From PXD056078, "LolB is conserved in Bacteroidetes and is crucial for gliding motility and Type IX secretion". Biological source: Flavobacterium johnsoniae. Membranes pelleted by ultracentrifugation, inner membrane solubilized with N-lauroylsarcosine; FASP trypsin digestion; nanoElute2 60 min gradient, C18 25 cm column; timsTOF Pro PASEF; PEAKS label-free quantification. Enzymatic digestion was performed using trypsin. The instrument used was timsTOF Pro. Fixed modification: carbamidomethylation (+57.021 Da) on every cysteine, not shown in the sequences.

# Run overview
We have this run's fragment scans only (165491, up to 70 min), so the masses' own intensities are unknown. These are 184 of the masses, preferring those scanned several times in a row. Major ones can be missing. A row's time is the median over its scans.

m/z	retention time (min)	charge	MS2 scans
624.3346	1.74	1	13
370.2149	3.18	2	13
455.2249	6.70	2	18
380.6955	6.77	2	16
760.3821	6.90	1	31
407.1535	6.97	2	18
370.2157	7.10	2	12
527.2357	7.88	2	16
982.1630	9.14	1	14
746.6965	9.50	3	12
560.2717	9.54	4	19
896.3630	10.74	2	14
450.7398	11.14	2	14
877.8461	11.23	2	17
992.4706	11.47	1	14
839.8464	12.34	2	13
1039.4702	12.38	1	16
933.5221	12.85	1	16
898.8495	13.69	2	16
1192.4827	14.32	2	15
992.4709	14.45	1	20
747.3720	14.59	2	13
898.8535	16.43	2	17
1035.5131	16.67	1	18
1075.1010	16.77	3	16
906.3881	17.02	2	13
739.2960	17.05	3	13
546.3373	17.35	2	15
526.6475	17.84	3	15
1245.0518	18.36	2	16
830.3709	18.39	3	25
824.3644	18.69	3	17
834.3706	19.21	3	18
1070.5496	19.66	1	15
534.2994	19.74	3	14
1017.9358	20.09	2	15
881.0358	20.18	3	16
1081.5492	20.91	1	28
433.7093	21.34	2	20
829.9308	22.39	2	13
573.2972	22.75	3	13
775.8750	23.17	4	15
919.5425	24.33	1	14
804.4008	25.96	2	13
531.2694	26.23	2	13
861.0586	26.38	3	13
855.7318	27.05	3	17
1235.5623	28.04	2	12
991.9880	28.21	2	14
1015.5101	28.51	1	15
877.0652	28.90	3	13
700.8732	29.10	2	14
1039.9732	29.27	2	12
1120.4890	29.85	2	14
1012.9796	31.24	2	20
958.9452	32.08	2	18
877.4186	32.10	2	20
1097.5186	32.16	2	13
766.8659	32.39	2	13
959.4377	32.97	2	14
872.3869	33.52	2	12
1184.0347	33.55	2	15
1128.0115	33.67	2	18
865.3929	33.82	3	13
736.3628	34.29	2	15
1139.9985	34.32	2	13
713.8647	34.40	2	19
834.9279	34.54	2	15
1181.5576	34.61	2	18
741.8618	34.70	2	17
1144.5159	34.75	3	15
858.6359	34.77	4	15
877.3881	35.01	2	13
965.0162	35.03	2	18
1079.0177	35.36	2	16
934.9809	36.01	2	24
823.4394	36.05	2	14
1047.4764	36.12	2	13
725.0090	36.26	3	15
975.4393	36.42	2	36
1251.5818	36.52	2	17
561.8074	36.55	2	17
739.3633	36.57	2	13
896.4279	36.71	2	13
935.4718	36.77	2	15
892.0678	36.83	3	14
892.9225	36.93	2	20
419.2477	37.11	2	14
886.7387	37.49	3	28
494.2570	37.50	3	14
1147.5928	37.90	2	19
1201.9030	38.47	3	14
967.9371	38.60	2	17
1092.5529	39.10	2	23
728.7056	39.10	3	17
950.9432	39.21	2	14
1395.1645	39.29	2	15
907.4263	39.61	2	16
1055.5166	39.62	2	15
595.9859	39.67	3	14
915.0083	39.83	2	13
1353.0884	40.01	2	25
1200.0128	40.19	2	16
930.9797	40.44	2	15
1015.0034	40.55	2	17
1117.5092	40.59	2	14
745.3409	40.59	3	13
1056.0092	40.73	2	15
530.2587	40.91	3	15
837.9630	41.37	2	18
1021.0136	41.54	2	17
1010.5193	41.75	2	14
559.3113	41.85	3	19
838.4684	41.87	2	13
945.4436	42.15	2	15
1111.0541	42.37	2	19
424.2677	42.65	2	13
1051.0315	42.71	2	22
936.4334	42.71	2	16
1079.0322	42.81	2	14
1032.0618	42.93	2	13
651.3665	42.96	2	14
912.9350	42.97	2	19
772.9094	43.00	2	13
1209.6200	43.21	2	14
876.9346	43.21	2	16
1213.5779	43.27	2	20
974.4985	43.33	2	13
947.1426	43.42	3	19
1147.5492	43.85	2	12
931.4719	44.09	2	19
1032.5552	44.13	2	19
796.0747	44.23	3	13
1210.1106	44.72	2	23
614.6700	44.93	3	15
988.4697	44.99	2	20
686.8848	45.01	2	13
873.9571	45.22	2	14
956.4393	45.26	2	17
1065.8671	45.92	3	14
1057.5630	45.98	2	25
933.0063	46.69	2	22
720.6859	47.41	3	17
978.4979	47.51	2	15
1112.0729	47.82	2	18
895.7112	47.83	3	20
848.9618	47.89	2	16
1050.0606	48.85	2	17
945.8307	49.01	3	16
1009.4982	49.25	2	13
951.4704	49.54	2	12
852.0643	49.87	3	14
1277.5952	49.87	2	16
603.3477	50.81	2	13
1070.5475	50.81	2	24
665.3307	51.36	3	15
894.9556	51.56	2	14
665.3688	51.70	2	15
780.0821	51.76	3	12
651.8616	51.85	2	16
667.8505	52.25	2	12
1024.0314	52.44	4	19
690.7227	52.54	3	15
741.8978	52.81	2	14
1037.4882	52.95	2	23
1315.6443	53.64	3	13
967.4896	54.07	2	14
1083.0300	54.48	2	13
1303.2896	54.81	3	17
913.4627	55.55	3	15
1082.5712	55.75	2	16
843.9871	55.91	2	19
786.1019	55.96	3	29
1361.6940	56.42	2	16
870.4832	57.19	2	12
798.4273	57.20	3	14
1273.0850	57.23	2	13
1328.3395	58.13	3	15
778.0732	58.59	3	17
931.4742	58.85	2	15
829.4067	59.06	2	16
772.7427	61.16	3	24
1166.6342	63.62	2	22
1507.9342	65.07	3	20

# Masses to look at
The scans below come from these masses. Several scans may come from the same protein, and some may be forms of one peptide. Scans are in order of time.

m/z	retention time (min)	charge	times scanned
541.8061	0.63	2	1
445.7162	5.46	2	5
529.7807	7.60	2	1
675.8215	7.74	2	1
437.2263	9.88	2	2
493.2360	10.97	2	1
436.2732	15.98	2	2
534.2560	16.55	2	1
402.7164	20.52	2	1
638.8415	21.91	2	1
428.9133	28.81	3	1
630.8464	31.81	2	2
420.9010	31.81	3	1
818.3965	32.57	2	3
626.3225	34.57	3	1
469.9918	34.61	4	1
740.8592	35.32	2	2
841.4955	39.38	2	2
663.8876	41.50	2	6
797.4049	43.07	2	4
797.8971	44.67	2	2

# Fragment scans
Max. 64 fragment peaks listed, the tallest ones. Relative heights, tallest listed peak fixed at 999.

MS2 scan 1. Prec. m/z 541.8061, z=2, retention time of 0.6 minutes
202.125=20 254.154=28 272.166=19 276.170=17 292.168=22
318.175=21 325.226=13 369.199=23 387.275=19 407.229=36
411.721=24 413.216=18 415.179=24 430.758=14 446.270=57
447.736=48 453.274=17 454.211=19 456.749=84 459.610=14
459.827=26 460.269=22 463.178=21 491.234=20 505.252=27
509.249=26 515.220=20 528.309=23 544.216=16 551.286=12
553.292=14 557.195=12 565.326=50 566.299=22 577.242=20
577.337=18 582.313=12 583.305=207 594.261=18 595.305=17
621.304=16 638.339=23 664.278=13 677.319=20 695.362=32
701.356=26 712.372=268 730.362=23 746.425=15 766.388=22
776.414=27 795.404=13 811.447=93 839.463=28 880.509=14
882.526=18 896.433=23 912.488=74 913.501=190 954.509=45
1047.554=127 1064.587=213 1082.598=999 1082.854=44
Proposed sequence: GLTVEHKNGK (99%)
Interpreted peaks: 254.154 (b3-H2O), 292.168 (y5++), 318.175 (y3), 446.270 (y4), 447.736 (y8-H2O++), 456.749 (y8++), 509.249 (int(EHKN)), 566.299 (y5-NH3), 712.372 (y6), 811.447 (y7), 912.488 (y8), 1082.598 (prec)

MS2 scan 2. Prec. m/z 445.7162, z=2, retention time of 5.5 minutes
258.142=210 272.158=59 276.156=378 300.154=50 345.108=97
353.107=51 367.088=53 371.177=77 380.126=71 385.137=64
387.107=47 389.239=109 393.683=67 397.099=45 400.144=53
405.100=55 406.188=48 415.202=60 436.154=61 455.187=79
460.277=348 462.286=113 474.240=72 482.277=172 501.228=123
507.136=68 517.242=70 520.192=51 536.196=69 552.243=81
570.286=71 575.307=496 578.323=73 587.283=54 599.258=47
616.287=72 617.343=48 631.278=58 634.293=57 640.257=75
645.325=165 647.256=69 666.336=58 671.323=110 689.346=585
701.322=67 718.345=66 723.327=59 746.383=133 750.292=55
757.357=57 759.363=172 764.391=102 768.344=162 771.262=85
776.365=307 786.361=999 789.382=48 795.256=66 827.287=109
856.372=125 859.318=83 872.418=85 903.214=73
Proposed sequence: NSNDALEK (99%)
Interpreted peaks: 258.142 (y2-H2O), 276.156 (y2), 300.154 (int(DAL)), 389.239 (y3), 460.277 (y4), 575.307 (y5), 689.346 (y6)

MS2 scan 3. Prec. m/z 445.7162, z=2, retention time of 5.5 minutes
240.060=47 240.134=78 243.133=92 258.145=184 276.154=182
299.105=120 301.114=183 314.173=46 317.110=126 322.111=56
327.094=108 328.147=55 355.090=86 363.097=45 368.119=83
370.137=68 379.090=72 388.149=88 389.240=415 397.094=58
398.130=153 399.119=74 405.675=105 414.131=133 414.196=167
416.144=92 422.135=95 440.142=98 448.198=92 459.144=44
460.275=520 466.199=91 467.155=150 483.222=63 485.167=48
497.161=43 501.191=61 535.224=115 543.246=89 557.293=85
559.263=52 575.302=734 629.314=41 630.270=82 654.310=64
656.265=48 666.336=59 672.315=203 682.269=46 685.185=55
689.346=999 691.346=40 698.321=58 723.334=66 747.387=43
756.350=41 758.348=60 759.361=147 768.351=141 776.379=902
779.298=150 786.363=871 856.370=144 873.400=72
The same precursor as scan 2 and at about the same time. Shared peaks include scan 2's y2, y3, y4, y5 and y6.
Proposed sequence: NSNDALEK (99%)
Interpreted peaks: 243.133 (int(LE)), 258.145 (y2-H2O), 276.154 (y2), 301.114 (int(NDA)), 314.173 (int(ALE)), 317.110 (int(SND)), 389.240 (y3), 414.131 (b4-NH3), 414.196 (int(NDAL)), 460.275 (y4), 485.167 (b5-NH3), 557.293 (y5-H2O), 575.302 (y5), 672.315 (y6-NH3), 689.346 (y6), 759.361 (y7-NH3), 776.379 (y7)

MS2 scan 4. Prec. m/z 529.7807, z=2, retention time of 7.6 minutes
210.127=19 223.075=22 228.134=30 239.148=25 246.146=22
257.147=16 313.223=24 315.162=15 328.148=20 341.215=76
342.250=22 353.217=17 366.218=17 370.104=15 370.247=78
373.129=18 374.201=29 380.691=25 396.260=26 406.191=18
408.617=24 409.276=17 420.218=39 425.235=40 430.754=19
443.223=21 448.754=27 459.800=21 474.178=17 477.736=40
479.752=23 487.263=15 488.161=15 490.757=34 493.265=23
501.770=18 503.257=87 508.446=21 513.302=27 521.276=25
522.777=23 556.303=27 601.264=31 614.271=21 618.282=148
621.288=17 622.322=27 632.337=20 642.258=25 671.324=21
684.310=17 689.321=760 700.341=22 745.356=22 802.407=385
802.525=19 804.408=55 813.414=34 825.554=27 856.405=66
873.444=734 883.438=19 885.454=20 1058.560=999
Proposed sequence: GKALADEQAR (99%)
Interpreted peaks: 239.148 (b3-H2O), 313.223 (int(KAL)), 342.250 (a4), 353.217 (b4-NH3), 370.247 (b4), 503.257 (y4), 521.276 (prec-NH3++), 556.303 (b6), 601.264 (y5-NH3), 618.282 (y5), 689.321 (y6), 802.407 (y7), 813.414 (b8), 856.405 (y8-NH3), 873.444 (y8), 1058.560 (prec)

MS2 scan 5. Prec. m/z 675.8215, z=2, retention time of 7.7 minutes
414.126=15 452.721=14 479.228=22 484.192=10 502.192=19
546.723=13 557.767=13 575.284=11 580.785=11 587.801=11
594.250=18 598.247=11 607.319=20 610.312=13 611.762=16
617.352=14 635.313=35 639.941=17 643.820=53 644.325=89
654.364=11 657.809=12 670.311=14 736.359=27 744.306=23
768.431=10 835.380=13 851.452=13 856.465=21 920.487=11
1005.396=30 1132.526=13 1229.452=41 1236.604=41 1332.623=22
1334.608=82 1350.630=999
Compared with scan 3, this peptide measures about 460.21 Da heavier. Moved by the same mass: that scan's y2 to 736.359 (y6 here), y4 to 920.487 (y8 here), y7 to 1236.604 (y11 here).
Proposed sequence: NSNDALEKNM[+15.9949]AK (90%)
Interpreted peaks: 414.126 (b4-NH3), 479.228 (y4), 502.192 (b5), 575.284 (y10++), 594.250 (b11-NH3++), 598.247 (b6-NH3), 607.319 (y5), 643.820 (prec-CH4SO++), 736.359 (y6), 744.306 (b7), 920.487 (y8), 1132.526 (y10-NH3), 1236.604 (y11), 1350.630 (prec)

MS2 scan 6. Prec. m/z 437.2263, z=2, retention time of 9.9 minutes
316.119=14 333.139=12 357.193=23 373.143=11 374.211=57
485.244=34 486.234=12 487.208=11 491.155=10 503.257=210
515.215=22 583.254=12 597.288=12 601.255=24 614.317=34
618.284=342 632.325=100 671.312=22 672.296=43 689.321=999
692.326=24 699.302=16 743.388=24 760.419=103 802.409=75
Compared with scan 4, this peptide measures about 185.11 Da lighter. Recurring here: that scan's y4, y5, y6 and y7.
Proposed sequence: ALADEQAR (99%)
Interpreted peaks: 374.211 (y3), 485.244 (y4-H2O), 486.234 (y4-NH3), 503.257 (y4), 601.255 (y5-NH3), 618.284 (y5), 671.312 (y6-H2O), 672.296 (y6-NH3), 689.321 (y6), 802.409 (y7)

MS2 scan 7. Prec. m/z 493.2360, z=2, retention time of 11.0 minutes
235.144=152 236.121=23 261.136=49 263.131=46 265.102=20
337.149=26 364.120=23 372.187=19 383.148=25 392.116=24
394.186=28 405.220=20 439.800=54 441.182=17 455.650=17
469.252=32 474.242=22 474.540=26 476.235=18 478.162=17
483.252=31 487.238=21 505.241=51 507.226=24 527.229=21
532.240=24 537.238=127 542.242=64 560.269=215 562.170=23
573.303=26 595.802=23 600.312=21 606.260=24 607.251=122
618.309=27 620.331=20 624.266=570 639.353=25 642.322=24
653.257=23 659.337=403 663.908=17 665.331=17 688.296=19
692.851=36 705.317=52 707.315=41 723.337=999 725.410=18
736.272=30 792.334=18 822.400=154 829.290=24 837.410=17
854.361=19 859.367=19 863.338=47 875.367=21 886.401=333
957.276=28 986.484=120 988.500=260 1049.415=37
Proposed sequence: VYVSM[+15.9949]ENK (99%)
Interpreted peaks: 235.144 (a2), 364.120 (int(SM[+15.9949]E)), 372.187 (y3-H2O), 478.162 (int(SM[+15.9949]EN)), 537.238 (y4), 560.269 (y5-CH4SO), 606.260 (y5-H2O), 607.251 (y5-NH3), 624.266 (y5), 659.337 (y6-CH4SO), 705.317 (y6-H2O), 707.315 (b6-H2O), 723.337 (y6), 822.400 (y7-CH4SO), 886.401 (y7)

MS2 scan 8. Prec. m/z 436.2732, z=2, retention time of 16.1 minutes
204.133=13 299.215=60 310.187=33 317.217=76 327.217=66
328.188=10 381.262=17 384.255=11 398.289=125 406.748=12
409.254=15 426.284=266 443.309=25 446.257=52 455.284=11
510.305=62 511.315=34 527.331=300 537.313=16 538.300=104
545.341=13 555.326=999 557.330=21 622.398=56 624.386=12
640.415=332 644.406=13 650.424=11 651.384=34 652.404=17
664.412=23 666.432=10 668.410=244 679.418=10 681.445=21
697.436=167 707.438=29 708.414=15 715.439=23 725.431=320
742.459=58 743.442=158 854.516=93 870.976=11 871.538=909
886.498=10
Proposed sequence: RAVVELGK (99%)
Interpreted peaks: 204.133 (y2), 299.215 (a3), 310.187 (b3-NH3), 317.217 (y3), 327.217 (b3), 328.188 (int(VVE)), 398.289 (a4), 409.254 (b4-NH3), 426.284 (b4), 446.257 (y4), 527.331 (a5), 537.313 (b5-H2O), 538.300 (b5-NH3), 555.326 (b5), 640.415 (a6), 644.406 (y6), 651.384 (b6-NH3), 668.410 (b6), 697.436 (y7-H2O), 708.414 (b7-NH3), 715.439 (y7), 725.431 (b7), 871.538 (prec)

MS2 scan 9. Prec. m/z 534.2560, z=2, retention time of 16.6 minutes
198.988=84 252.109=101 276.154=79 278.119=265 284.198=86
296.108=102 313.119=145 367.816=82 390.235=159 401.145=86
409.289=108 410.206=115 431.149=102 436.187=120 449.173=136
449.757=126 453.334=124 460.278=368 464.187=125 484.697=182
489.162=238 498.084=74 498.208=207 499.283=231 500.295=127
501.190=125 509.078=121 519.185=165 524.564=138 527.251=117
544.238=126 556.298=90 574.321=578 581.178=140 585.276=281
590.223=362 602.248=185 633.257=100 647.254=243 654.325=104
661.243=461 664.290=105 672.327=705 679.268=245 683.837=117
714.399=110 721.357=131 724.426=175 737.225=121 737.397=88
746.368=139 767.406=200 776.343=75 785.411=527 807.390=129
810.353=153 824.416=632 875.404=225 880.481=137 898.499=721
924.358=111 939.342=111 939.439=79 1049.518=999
Proposed sequence: QDSYNALEK (99%)
Interpreted peaks: 276.154 (y2), 313.119 (b3-H2O), 460.278 (y4), 574.321 (y5), 590.223 (b5-H2O), 679.268 (b6), 807.390 (y7-NH3), 824.416 (y7), 939.439 (y8)

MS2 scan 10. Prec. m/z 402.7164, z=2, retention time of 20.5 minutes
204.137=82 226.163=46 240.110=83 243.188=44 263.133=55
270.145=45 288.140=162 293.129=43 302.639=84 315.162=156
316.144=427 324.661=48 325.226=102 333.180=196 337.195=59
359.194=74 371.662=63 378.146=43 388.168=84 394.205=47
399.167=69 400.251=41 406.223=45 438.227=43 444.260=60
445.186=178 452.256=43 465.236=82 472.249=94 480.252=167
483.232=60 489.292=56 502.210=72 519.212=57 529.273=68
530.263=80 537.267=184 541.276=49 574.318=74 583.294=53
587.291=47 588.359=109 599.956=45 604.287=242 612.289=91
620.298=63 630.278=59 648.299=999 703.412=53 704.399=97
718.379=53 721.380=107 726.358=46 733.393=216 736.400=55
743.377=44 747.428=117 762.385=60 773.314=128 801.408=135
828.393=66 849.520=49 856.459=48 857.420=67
Proposed sequence: ALT[-18.0106]GFEGK (90%)
Interpreted peaks: 204.137 (y2), 315.162 (y3-H2O), 316.144 (y3-NH3), 333.180 (y3), 394.205 (prec-NH3++), 444.260 (a5), 472.249 (b5), 480.252 (y4), 537.267 (y5), 583.294 (b6-H2O), 620.298 (y6), 733.393 (y7)

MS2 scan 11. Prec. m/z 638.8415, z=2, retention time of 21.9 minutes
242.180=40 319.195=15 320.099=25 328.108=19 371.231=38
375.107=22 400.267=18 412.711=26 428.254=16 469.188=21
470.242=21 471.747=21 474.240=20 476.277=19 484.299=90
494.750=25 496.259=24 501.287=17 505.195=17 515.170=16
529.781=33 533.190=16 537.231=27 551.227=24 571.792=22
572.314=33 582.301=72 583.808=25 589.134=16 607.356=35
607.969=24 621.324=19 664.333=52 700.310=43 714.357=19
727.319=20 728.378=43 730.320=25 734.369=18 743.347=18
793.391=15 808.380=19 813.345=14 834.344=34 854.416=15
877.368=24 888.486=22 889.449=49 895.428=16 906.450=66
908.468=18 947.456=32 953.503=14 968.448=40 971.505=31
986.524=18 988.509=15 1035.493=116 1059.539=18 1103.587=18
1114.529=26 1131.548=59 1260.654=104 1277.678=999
Proposed sequence: LKELEDM[+15.9949]IAAK (99%)
Interpreted peaks: 371.231 (b3), 494.750 (b8++), 582.301 (y10++), 664.333 (y6), 728.378 (b6), 793.391 (y7), 889.449 (y8-NH3), 906.450 (y8), 971.505 (y9-CH4SO), 988.509 (b8), 1035.493 (y9), 1059.539 (b9)

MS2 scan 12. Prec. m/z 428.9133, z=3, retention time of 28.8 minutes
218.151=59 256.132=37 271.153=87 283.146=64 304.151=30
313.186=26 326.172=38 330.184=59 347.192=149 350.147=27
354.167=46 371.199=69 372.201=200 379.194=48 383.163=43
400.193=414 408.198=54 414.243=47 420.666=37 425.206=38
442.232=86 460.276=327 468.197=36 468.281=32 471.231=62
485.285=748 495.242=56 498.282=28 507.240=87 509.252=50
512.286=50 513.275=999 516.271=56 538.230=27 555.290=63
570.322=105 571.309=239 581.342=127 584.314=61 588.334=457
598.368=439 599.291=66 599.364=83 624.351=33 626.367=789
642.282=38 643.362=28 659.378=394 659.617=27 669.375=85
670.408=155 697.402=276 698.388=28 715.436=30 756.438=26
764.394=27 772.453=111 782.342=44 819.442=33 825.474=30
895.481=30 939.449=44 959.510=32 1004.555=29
Proposed sequence: NRELLAQLEAK (99%)
Interpreted peaks: 218.151 (y2), 271.153 (b2), 313.186 (int(LAQ)), 330.184 (y6++), 347.192 (y3), 372.201 (a3), 383.163 (b3-NH3), 400.193 (b3), 442.232 (int(AQLE)), 460.276 (y4), 485.285 (a4), 513.275 (b4), 570.322 (y5-H2O), 571.309 (y5-NH3), 588.334 (y5), 598.368 (a5), 626.367 (b5), 659.378 (y6), 697.402 (b6), 772.453 (y7), 825.474 (b7)

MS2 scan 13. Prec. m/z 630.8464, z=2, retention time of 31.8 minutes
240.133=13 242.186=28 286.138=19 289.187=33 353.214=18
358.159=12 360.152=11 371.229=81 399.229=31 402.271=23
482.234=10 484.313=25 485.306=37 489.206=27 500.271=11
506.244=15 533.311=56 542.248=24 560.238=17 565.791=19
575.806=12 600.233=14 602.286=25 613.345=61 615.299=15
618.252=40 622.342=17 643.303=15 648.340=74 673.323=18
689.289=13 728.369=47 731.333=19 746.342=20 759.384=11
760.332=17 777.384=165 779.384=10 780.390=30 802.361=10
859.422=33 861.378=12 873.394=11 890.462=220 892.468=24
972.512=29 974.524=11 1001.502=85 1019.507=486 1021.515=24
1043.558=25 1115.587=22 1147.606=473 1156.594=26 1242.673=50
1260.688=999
Compared with scan 11, this peptide measures about 15.99 Da lighter. Shared peaks include that scan's b3. Moved by the same mass: scan 11's b8 to 972.512, y6 to 648.340, y7 to 777.384, y8 to 890.462, y9 to 1019.507.
Proposed sequence: LKELEDMIAAK (99%)
Interpreted peaks: 242.186 (b2), 289.187 (y3), 353.214 (b3-H2O), 358.159 (int(LED)), 371.229 (b3), 402.271 (y4), 484.313 (b4), 500.271 (int(KELE)), 533.311 (y5), 565.791 (y10-NH3++), 648.340 (y6), 777.384 (y7), 859.422 (b7), 890.462 (y8), 972.512 (b8), 1001.502 (y9-H2O), 1019.507 (y9), 1147.606 (y10), 1260.688 (prec)

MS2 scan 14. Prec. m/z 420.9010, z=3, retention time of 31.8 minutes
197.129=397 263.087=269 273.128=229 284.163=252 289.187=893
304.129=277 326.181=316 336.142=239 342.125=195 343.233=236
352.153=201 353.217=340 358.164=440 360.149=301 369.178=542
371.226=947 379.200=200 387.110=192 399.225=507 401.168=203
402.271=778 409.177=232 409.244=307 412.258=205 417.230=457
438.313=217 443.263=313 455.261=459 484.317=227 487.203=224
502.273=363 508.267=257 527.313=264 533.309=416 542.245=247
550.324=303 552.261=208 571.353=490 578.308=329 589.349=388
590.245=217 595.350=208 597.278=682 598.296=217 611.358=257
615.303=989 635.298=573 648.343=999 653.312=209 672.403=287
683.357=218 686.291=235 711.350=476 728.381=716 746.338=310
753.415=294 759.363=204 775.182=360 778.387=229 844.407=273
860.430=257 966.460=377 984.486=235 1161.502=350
The same neutral mass as scan 13, at another charge and at about the same time. Recurring here: scan 13's b3, b4, y3, y4, y5 and y6.
Proposed sequence: LKELEDMIAAK (99%)
Interpreted peaks: 289.187 (y3), 343.233 (a3), 353.217 (b3-H2O), 371.226 (b3), 402.271 (y4), 484.317 (b4), 487.203 (int(ELED)), 533.309 (y5), 595.350 (b5-H2O), 648.343 (y6), 711.350 (b6-NH3), 728.381 (b6), 759.363 (y7-H2O)

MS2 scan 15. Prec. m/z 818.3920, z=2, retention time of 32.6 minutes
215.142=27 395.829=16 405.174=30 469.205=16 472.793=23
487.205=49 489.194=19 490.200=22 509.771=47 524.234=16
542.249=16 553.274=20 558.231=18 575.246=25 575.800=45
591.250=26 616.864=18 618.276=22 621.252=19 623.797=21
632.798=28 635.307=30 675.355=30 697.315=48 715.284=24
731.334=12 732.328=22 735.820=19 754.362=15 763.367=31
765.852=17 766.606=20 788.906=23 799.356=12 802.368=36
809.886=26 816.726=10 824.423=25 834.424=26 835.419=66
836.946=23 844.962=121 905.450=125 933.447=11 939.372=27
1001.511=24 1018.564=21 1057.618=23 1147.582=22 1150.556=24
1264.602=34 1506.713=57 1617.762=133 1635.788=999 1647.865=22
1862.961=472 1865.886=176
Proposed sequence: ELEDMIAAKEEAMR (99%)
Interpreted peaks: 215.142 (a2), 487.205 (b4), 509.771 (y9++), 623.797 (y11-H2O++), 632.798 (y11++), 697.315 (y12++), 731.334 (b6), 763.367 (y6), 802.368 (b7), 809.886 (prec-NH3++), 834.424 (y7), 905.450 (y8), 1001.511 (b9), 1264.602 (y11), 1506.713 (y13)

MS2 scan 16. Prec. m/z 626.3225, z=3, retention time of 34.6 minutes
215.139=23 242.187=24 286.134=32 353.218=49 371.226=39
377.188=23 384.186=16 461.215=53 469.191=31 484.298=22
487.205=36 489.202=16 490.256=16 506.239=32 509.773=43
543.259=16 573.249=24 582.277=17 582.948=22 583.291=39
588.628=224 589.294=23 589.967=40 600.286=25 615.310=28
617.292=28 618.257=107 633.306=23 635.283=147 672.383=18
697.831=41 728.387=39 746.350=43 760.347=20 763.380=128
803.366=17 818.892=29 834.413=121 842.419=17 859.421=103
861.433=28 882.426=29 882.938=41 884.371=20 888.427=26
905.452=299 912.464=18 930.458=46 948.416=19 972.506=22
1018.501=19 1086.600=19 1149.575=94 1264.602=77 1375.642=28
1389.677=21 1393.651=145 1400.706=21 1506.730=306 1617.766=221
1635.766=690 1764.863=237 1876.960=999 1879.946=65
Against scan 15, the neutral mass is about 241.18 Da heavier. Recurring here: that scan's y6, y7, y8, y9++, y11 and y13. Shifted by that mass: scan 15's b4 to 728.387 (b6 here), b6 to 972.506 (b8 here).
Proposed sequence: LKELEDMIAAKEEAMR (99%)
Interpreted peaks: 242.187 (b2), 353.218 (b3-H2O), 371.226 (b3), 487.205 (int(ELED)), 489.202 (int(LEDM)), 506.239 (y4), 509.773 (y9++), 588.628 (y15+++), 618.257 (y5-NH3), 635.283 (y5), 728.387 (b6), 746.350 (y6-NH3), 763.380 (y6), 834.413 (y7), 859.421 (b7), 882.426 (y15++), 888.427 (y8-NH3), 905.452 (y8), 972.506 (b8), 1149.575 (y10), 1264.602 (y11), 1375.642 (y12-H2O), 1393.651 (y12), 1506.730 (y13), 1617.766 (y14-H2O), 1635.766 (y14), 1876.960 (prec)

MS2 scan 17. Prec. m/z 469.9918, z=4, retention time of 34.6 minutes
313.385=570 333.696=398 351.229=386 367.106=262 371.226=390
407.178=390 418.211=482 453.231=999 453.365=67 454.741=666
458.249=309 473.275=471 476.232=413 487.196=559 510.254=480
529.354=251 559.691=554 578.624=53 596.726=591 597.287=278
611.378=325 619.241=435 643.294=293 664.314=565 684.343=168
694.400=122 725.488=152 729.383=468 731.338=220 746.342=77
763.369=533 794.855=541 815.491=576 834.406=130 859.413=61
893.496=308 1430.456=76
Same neutral mass as scan 16, at another charge and at about the same time. The peaks in common include that scan's b3, b7, y6 and y7.
Proposed sequence: LKELEDMIAAKEEAMR (90%)
Interpreted peaks: 371.226 (b3), 746.342 (y6-NH3), 763.369 (y6), 834.406 (y7), 859.413 (b7)

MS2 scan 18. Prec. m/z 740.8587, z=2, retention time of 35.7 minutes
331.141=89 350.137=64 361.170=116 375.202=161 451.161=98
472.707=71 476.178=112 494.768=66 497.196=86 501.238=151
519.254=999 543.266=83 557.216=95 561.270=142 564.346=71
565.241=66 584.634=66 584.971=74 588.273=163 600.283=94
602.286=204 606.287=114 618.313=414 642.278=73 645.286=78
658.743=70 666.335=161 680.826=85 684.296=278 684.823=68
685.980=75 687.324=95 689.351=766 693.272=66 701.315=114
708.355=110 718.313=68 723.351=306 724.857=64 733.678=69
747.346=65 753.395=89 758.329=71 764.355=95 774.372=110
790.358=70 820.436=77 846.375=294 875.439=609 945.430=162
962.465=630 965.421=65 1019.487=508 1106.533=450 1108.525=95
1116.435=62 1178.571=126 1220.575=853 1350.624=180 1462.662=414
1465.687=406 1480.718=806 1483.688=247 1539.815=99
Proposed sequence: LFNSGSWAVGTEGR (99%)
Interpreted peaks: 331.141 (int(GSW)), 375.202 (b3), 501.238 (b5-H2O), 519.254 (b5), 588.273 (b6-H2O), 606.287 (b6), 618.313 (y6), 689.351 (y7), 774.372 (b7-H2O), 846.375 (b8-NH3), 875.439 (y8), 945.430 (b9-NH3), 962.465 (b9), 1019.487 (b10), 1106.533 (y11), 1220.575 (y12), 1350.624 (y13-NH3), 1480.718 (prec)

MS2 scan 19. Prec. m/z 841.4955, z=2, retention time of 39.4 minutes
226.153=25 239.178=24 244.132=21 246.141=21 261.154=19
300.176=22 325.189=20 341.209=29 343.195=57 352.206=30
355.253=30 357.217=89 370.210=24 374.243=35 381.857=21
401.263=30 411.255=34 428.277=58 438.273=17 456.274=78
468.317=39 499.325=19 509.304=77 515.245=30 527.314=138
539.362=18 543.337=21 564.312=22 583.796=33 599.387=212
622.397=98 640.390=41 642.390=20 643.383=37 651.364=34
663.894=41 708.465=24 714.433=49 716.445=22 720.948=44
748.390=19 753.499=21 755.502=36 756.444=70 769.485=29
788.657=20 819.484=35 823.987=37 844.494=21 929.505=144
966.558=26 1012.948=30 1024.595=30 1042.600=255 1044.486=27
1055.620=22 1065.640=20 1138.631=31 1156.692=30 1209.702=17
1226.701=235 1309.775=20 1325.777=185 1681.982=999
Proposed sequence: ATAIVAILSENPKINK (99%)
Interpreted peaks: 226.153 (int(PK)), 244.132 (b3), 261.154 (y2), 357.217 (b4), 374.243 (y3), 438.273 (b5-H2O), 456.274 (b5), 499.325 (a6), 509.304 (b6-H2O), 527.314 (b6), 599.387 (y5), 622.397 (b7-H2O), 753.499 (b8), 929.505 (y8), 1024.595 (y9-H2O), 1042.600 (y9), 1138.631 (y10-NH3), 1209.702 (y11-NH3), 1226.701 (y11), 1325.777 (y12), 1681.982 (prec)

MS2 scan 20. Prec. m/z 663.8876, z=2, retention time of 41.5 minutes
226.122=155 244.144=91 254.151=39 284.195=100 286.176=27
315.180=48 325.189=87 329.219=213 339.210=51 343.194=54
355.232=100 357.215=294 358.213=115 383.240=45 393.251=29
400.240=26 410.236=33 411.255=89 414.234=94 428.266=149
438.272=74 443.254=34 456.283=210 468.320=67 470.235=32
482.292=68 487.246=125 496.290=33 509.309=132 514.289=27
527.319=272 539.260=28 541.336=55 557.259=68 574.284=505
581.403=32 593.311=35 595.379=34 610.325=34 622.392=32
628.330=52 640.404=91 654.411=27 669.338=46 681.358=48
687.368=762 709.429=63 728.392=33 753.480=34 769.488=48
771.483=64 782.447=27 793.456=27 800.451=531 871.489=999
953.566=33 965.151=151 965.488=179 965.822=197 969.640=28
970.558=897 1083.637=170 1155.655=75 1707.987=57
Compared with scan 19, the neutral mass is about 355.22 Da lighter. Recurring here: that scan's b4, b5 and b6. Shifted by that mass: scan 19's y8 to 574.284 (y5 here), y9 to 687.368 (y6 here), y11 to 871.489 (y8 here), y12 to 970.558 (y9 here).
Proposed sequence: ATAIVAILSENPK (99%)
Interpreted peaks: 226.122 (b3-H2O), 284.195 (int(AIV)), 286.176 (int(TAI)), 329.219 (a4), 355.232 (int(AIVA)), 357.215 (b4), 358.213 (y3), 438.272 (b5-H2O), 443.254 (int(ILSE)), 456.283 (b5), 487.246 (y4), 509.309 (b6-H2O), 527.319 (b6), 557.259 (y5-NH3), 574.284 (y5), 622.392 (b7-H2O), 640.404 (b7), 687.368 (y6), 753.480 (b8), 782.447 (y7-H2O), 800.451 (y7), 871.489 (y8), 970.558 (y9), 1083.637 (y10)

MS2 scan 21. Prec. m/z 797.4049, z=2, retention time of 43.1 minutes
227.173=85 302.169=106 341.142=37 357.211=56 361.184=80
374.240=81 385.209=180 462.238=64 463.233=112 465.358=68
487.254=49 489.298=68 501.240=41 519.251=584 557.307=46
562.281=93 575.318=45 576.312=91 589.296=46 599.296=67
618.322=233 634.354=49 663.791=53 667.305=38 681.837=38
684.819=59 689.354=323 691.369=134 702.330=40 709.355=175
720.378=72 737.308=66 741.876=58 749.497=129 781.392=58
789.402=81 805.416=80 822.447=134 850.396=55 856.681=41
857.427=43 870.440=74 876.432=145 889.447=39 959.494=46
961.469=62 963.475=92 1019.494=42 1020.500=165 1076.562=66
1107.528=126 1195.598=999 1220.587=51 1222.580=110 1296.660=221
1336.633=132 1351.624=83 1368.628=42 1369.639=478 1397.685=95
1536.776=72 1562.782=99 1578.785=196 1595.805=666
Against scan 18, the neutral mass is about 113.09 Da heavier. Recurring here: that scan's y6, y7 and y12.
Proposed sequence: LLFNSGSWAVGTEGR (99%)
Interpreted peaks: 227.173 (b2), 361.184 (y3), 374.240 (b3), 462.238 (y4), 501.240 (y5-H2O), 519.251 (y5), 557.307 (b5-H2O), 575.318 (b5), 618.322 (y6), 689.354 (y7), 857.427 (y8-H2O), 1019.494 (y10), 1220.587 (y12)

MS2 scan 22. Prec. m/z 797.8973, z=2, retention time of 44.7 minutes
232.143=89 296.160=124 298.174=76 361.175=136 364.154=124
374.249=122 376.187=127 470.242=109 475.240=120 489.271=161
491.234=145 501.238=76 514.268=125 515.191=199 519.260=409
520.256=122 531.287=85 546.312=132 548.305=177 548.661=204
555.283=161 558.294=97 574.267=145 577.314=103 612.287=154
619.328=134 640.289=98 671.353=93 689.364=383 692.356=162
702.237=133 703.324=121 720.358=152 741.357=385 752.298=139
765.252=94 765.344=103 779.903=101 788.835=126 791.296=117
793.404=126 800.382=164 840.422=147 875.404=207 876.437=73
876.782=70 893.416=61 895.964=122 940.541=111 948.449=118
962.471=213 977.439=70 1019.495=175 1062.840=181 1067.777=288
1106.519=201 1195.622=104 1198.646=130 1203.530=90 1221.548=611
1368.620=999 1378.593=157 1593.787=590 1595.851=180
Against scan 21, this peptide measures about 0.98 Da heavier. Recurring here: scan 21's b3, y5, y7 and y10. Moved by the same mass: that scan's y12 to 1221.548.
Proposed sequence: LLFN[+0.9840]SGSWAVGTEGR (99%)
Interpreted peaks: 232.143 (y2), 374.249 (b3), 376.187 (int(LFN[+0.9840])), 489.271 (b4), 501.238 (y5-H2O), 519.260 (y5), 558.294 (b5-H2O), 671.353 (y7-H2O), 689.364 (y7), 703.324 (b7-NH3), 720.358 (b7), 741.357 (y14++), 962.471 (y9), 1019.495 (y10), 1106.519 (y11), 1203.530 (y12-H2O), 1221.548 (y12), 1368.620 (y13)

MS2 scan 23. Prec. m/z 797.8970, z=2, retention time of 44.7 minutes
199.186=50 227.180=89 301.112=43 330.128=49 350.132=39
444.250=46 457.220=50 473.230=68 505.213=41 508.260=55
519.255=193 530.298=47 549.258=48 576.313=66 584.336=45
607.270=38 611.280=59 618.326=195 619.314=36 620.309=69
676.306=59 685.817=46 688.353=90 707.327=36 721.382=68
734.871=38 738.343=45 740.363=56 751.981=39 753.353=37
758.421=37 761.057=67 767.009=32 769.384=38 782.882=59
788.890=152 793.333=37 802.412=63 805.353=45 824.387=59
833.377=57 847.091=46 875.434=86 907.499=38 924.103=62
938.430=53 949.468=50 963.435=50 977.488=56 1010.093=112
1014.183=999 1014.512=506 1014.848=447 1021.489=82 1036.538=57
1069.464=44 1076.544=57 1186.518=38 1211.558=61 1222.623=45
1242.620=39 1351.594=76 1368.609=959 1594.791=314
Proposed sequence: LLFN[+0.9840]SGSWAVGTEGR (40%)
Interpreted peaks: 473.230 (y9-NH3++), 519.255 (y5), 576.313 (b5), 611.280 (y12++), 618.326 (y6), 676.306 (y13-NH3++), 788.890 (prec-H2O++), 875.434 (y8), 977.488 (b9), 1076.544 (b10), 1351.594 (y13-NH3), 1368.609 (y13), 1594.791 (prec)

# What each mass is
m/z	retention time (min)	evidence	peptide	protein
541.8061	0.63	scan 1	GLTVEHKNGK	Chemotaxis protein MotB (A0A1M6PAU9)
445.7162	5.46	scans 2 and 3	NSNDALEK	Chemotaxis protein MotB (A0A1M6PAU9)
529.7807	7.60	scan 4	GKALADEQAR	Chemotaxis protein MotB (A0A1M6PAU9)
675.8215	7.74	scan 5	NSNDALEKNM[+15.9949]AK	Chemotaxis protein MotB (A0A1M6PAU9)
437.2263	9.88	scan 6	ALADEQAR	Chemotaxis protein MotB (A0A1M6PAU9)
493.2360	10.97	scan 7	VYVSM[+15.9949]ENK	Chemotaxis protein MotB (A0A1M6PAU9)
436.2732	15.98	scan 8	RAVVELGK	Chemotaxis protein MotB (A0A1M6PAU9)
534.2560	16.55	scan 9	QDSYNALEK	Chemotaxis protein MotB (A0A1M6PAU9)
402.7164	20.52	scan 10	ALT[-18.0106]GFEGK	Chemotaxis protein MotB (A0A1M6PAU9)
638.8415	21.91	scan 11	LKELEDM[+15.9949]IAAK	Chemotaxis protein MotB (A0A1M6PAU9)
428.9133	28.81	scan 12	NRELLAQLEAK	Chemotaxis protein MotB (A0A1M6PAU9)
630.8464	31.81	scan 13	LKELEDMIAAK	Chemotaxis protein MotB (A0A1M6PAU9)
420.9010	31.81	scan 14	LKELEDMIAAK	Chemotaxis protein MotB (A0A1M6PAU9)
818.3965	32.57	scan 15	ELEDMIAAKEEAMR	Chemotaxis protein MotB (A0A1M6PAU9)
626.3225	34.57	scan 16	LKELEDMIAAKEEAMR	Chemotaxis protein MotB (A0A1M6PAU9)
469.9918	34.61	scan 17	LKELEDMIAAKEEAMR	Chemotaxis protein MotB (A0A1M6PAU9)
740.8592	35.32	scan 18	LFNSGSWAVGTEGR	Chemotaxis protein MotB (A0A1M6PAU9)
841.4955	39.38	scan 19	ATAIVAILSENPKINK	Chemotaxis protein MotB (A0A1M6PAU9)
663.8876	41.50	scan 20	ATAIVAILSENPK	Chemotaxis protein MotB (A0A1M6PAU9)
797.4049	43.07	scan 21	LLFNSGSWAVGTEGR	Chemotaxis protein MotB (A0A1M6PAU9)
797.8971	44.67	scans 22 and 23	LLFN[+0.9840]SGSWAVGTEGR	Chemotaxis protein MotB (A0A1M6PAU9)

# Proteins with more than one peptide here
- Scans 1, 2, 3, 4, 5, 6, 7, 8, 9, 10, 11, 12, 13, 14, 15, 16, 17, 18, 19, 20, 21 and 22: 17 peptides of Chemotaxis protein MotB (SAMN05444388_10823, A0A1M6PAU9). These scans cover residues 92-133, 141-156, 165-213 and 251-266 of its 314 residues. Scan 23 may belong here too.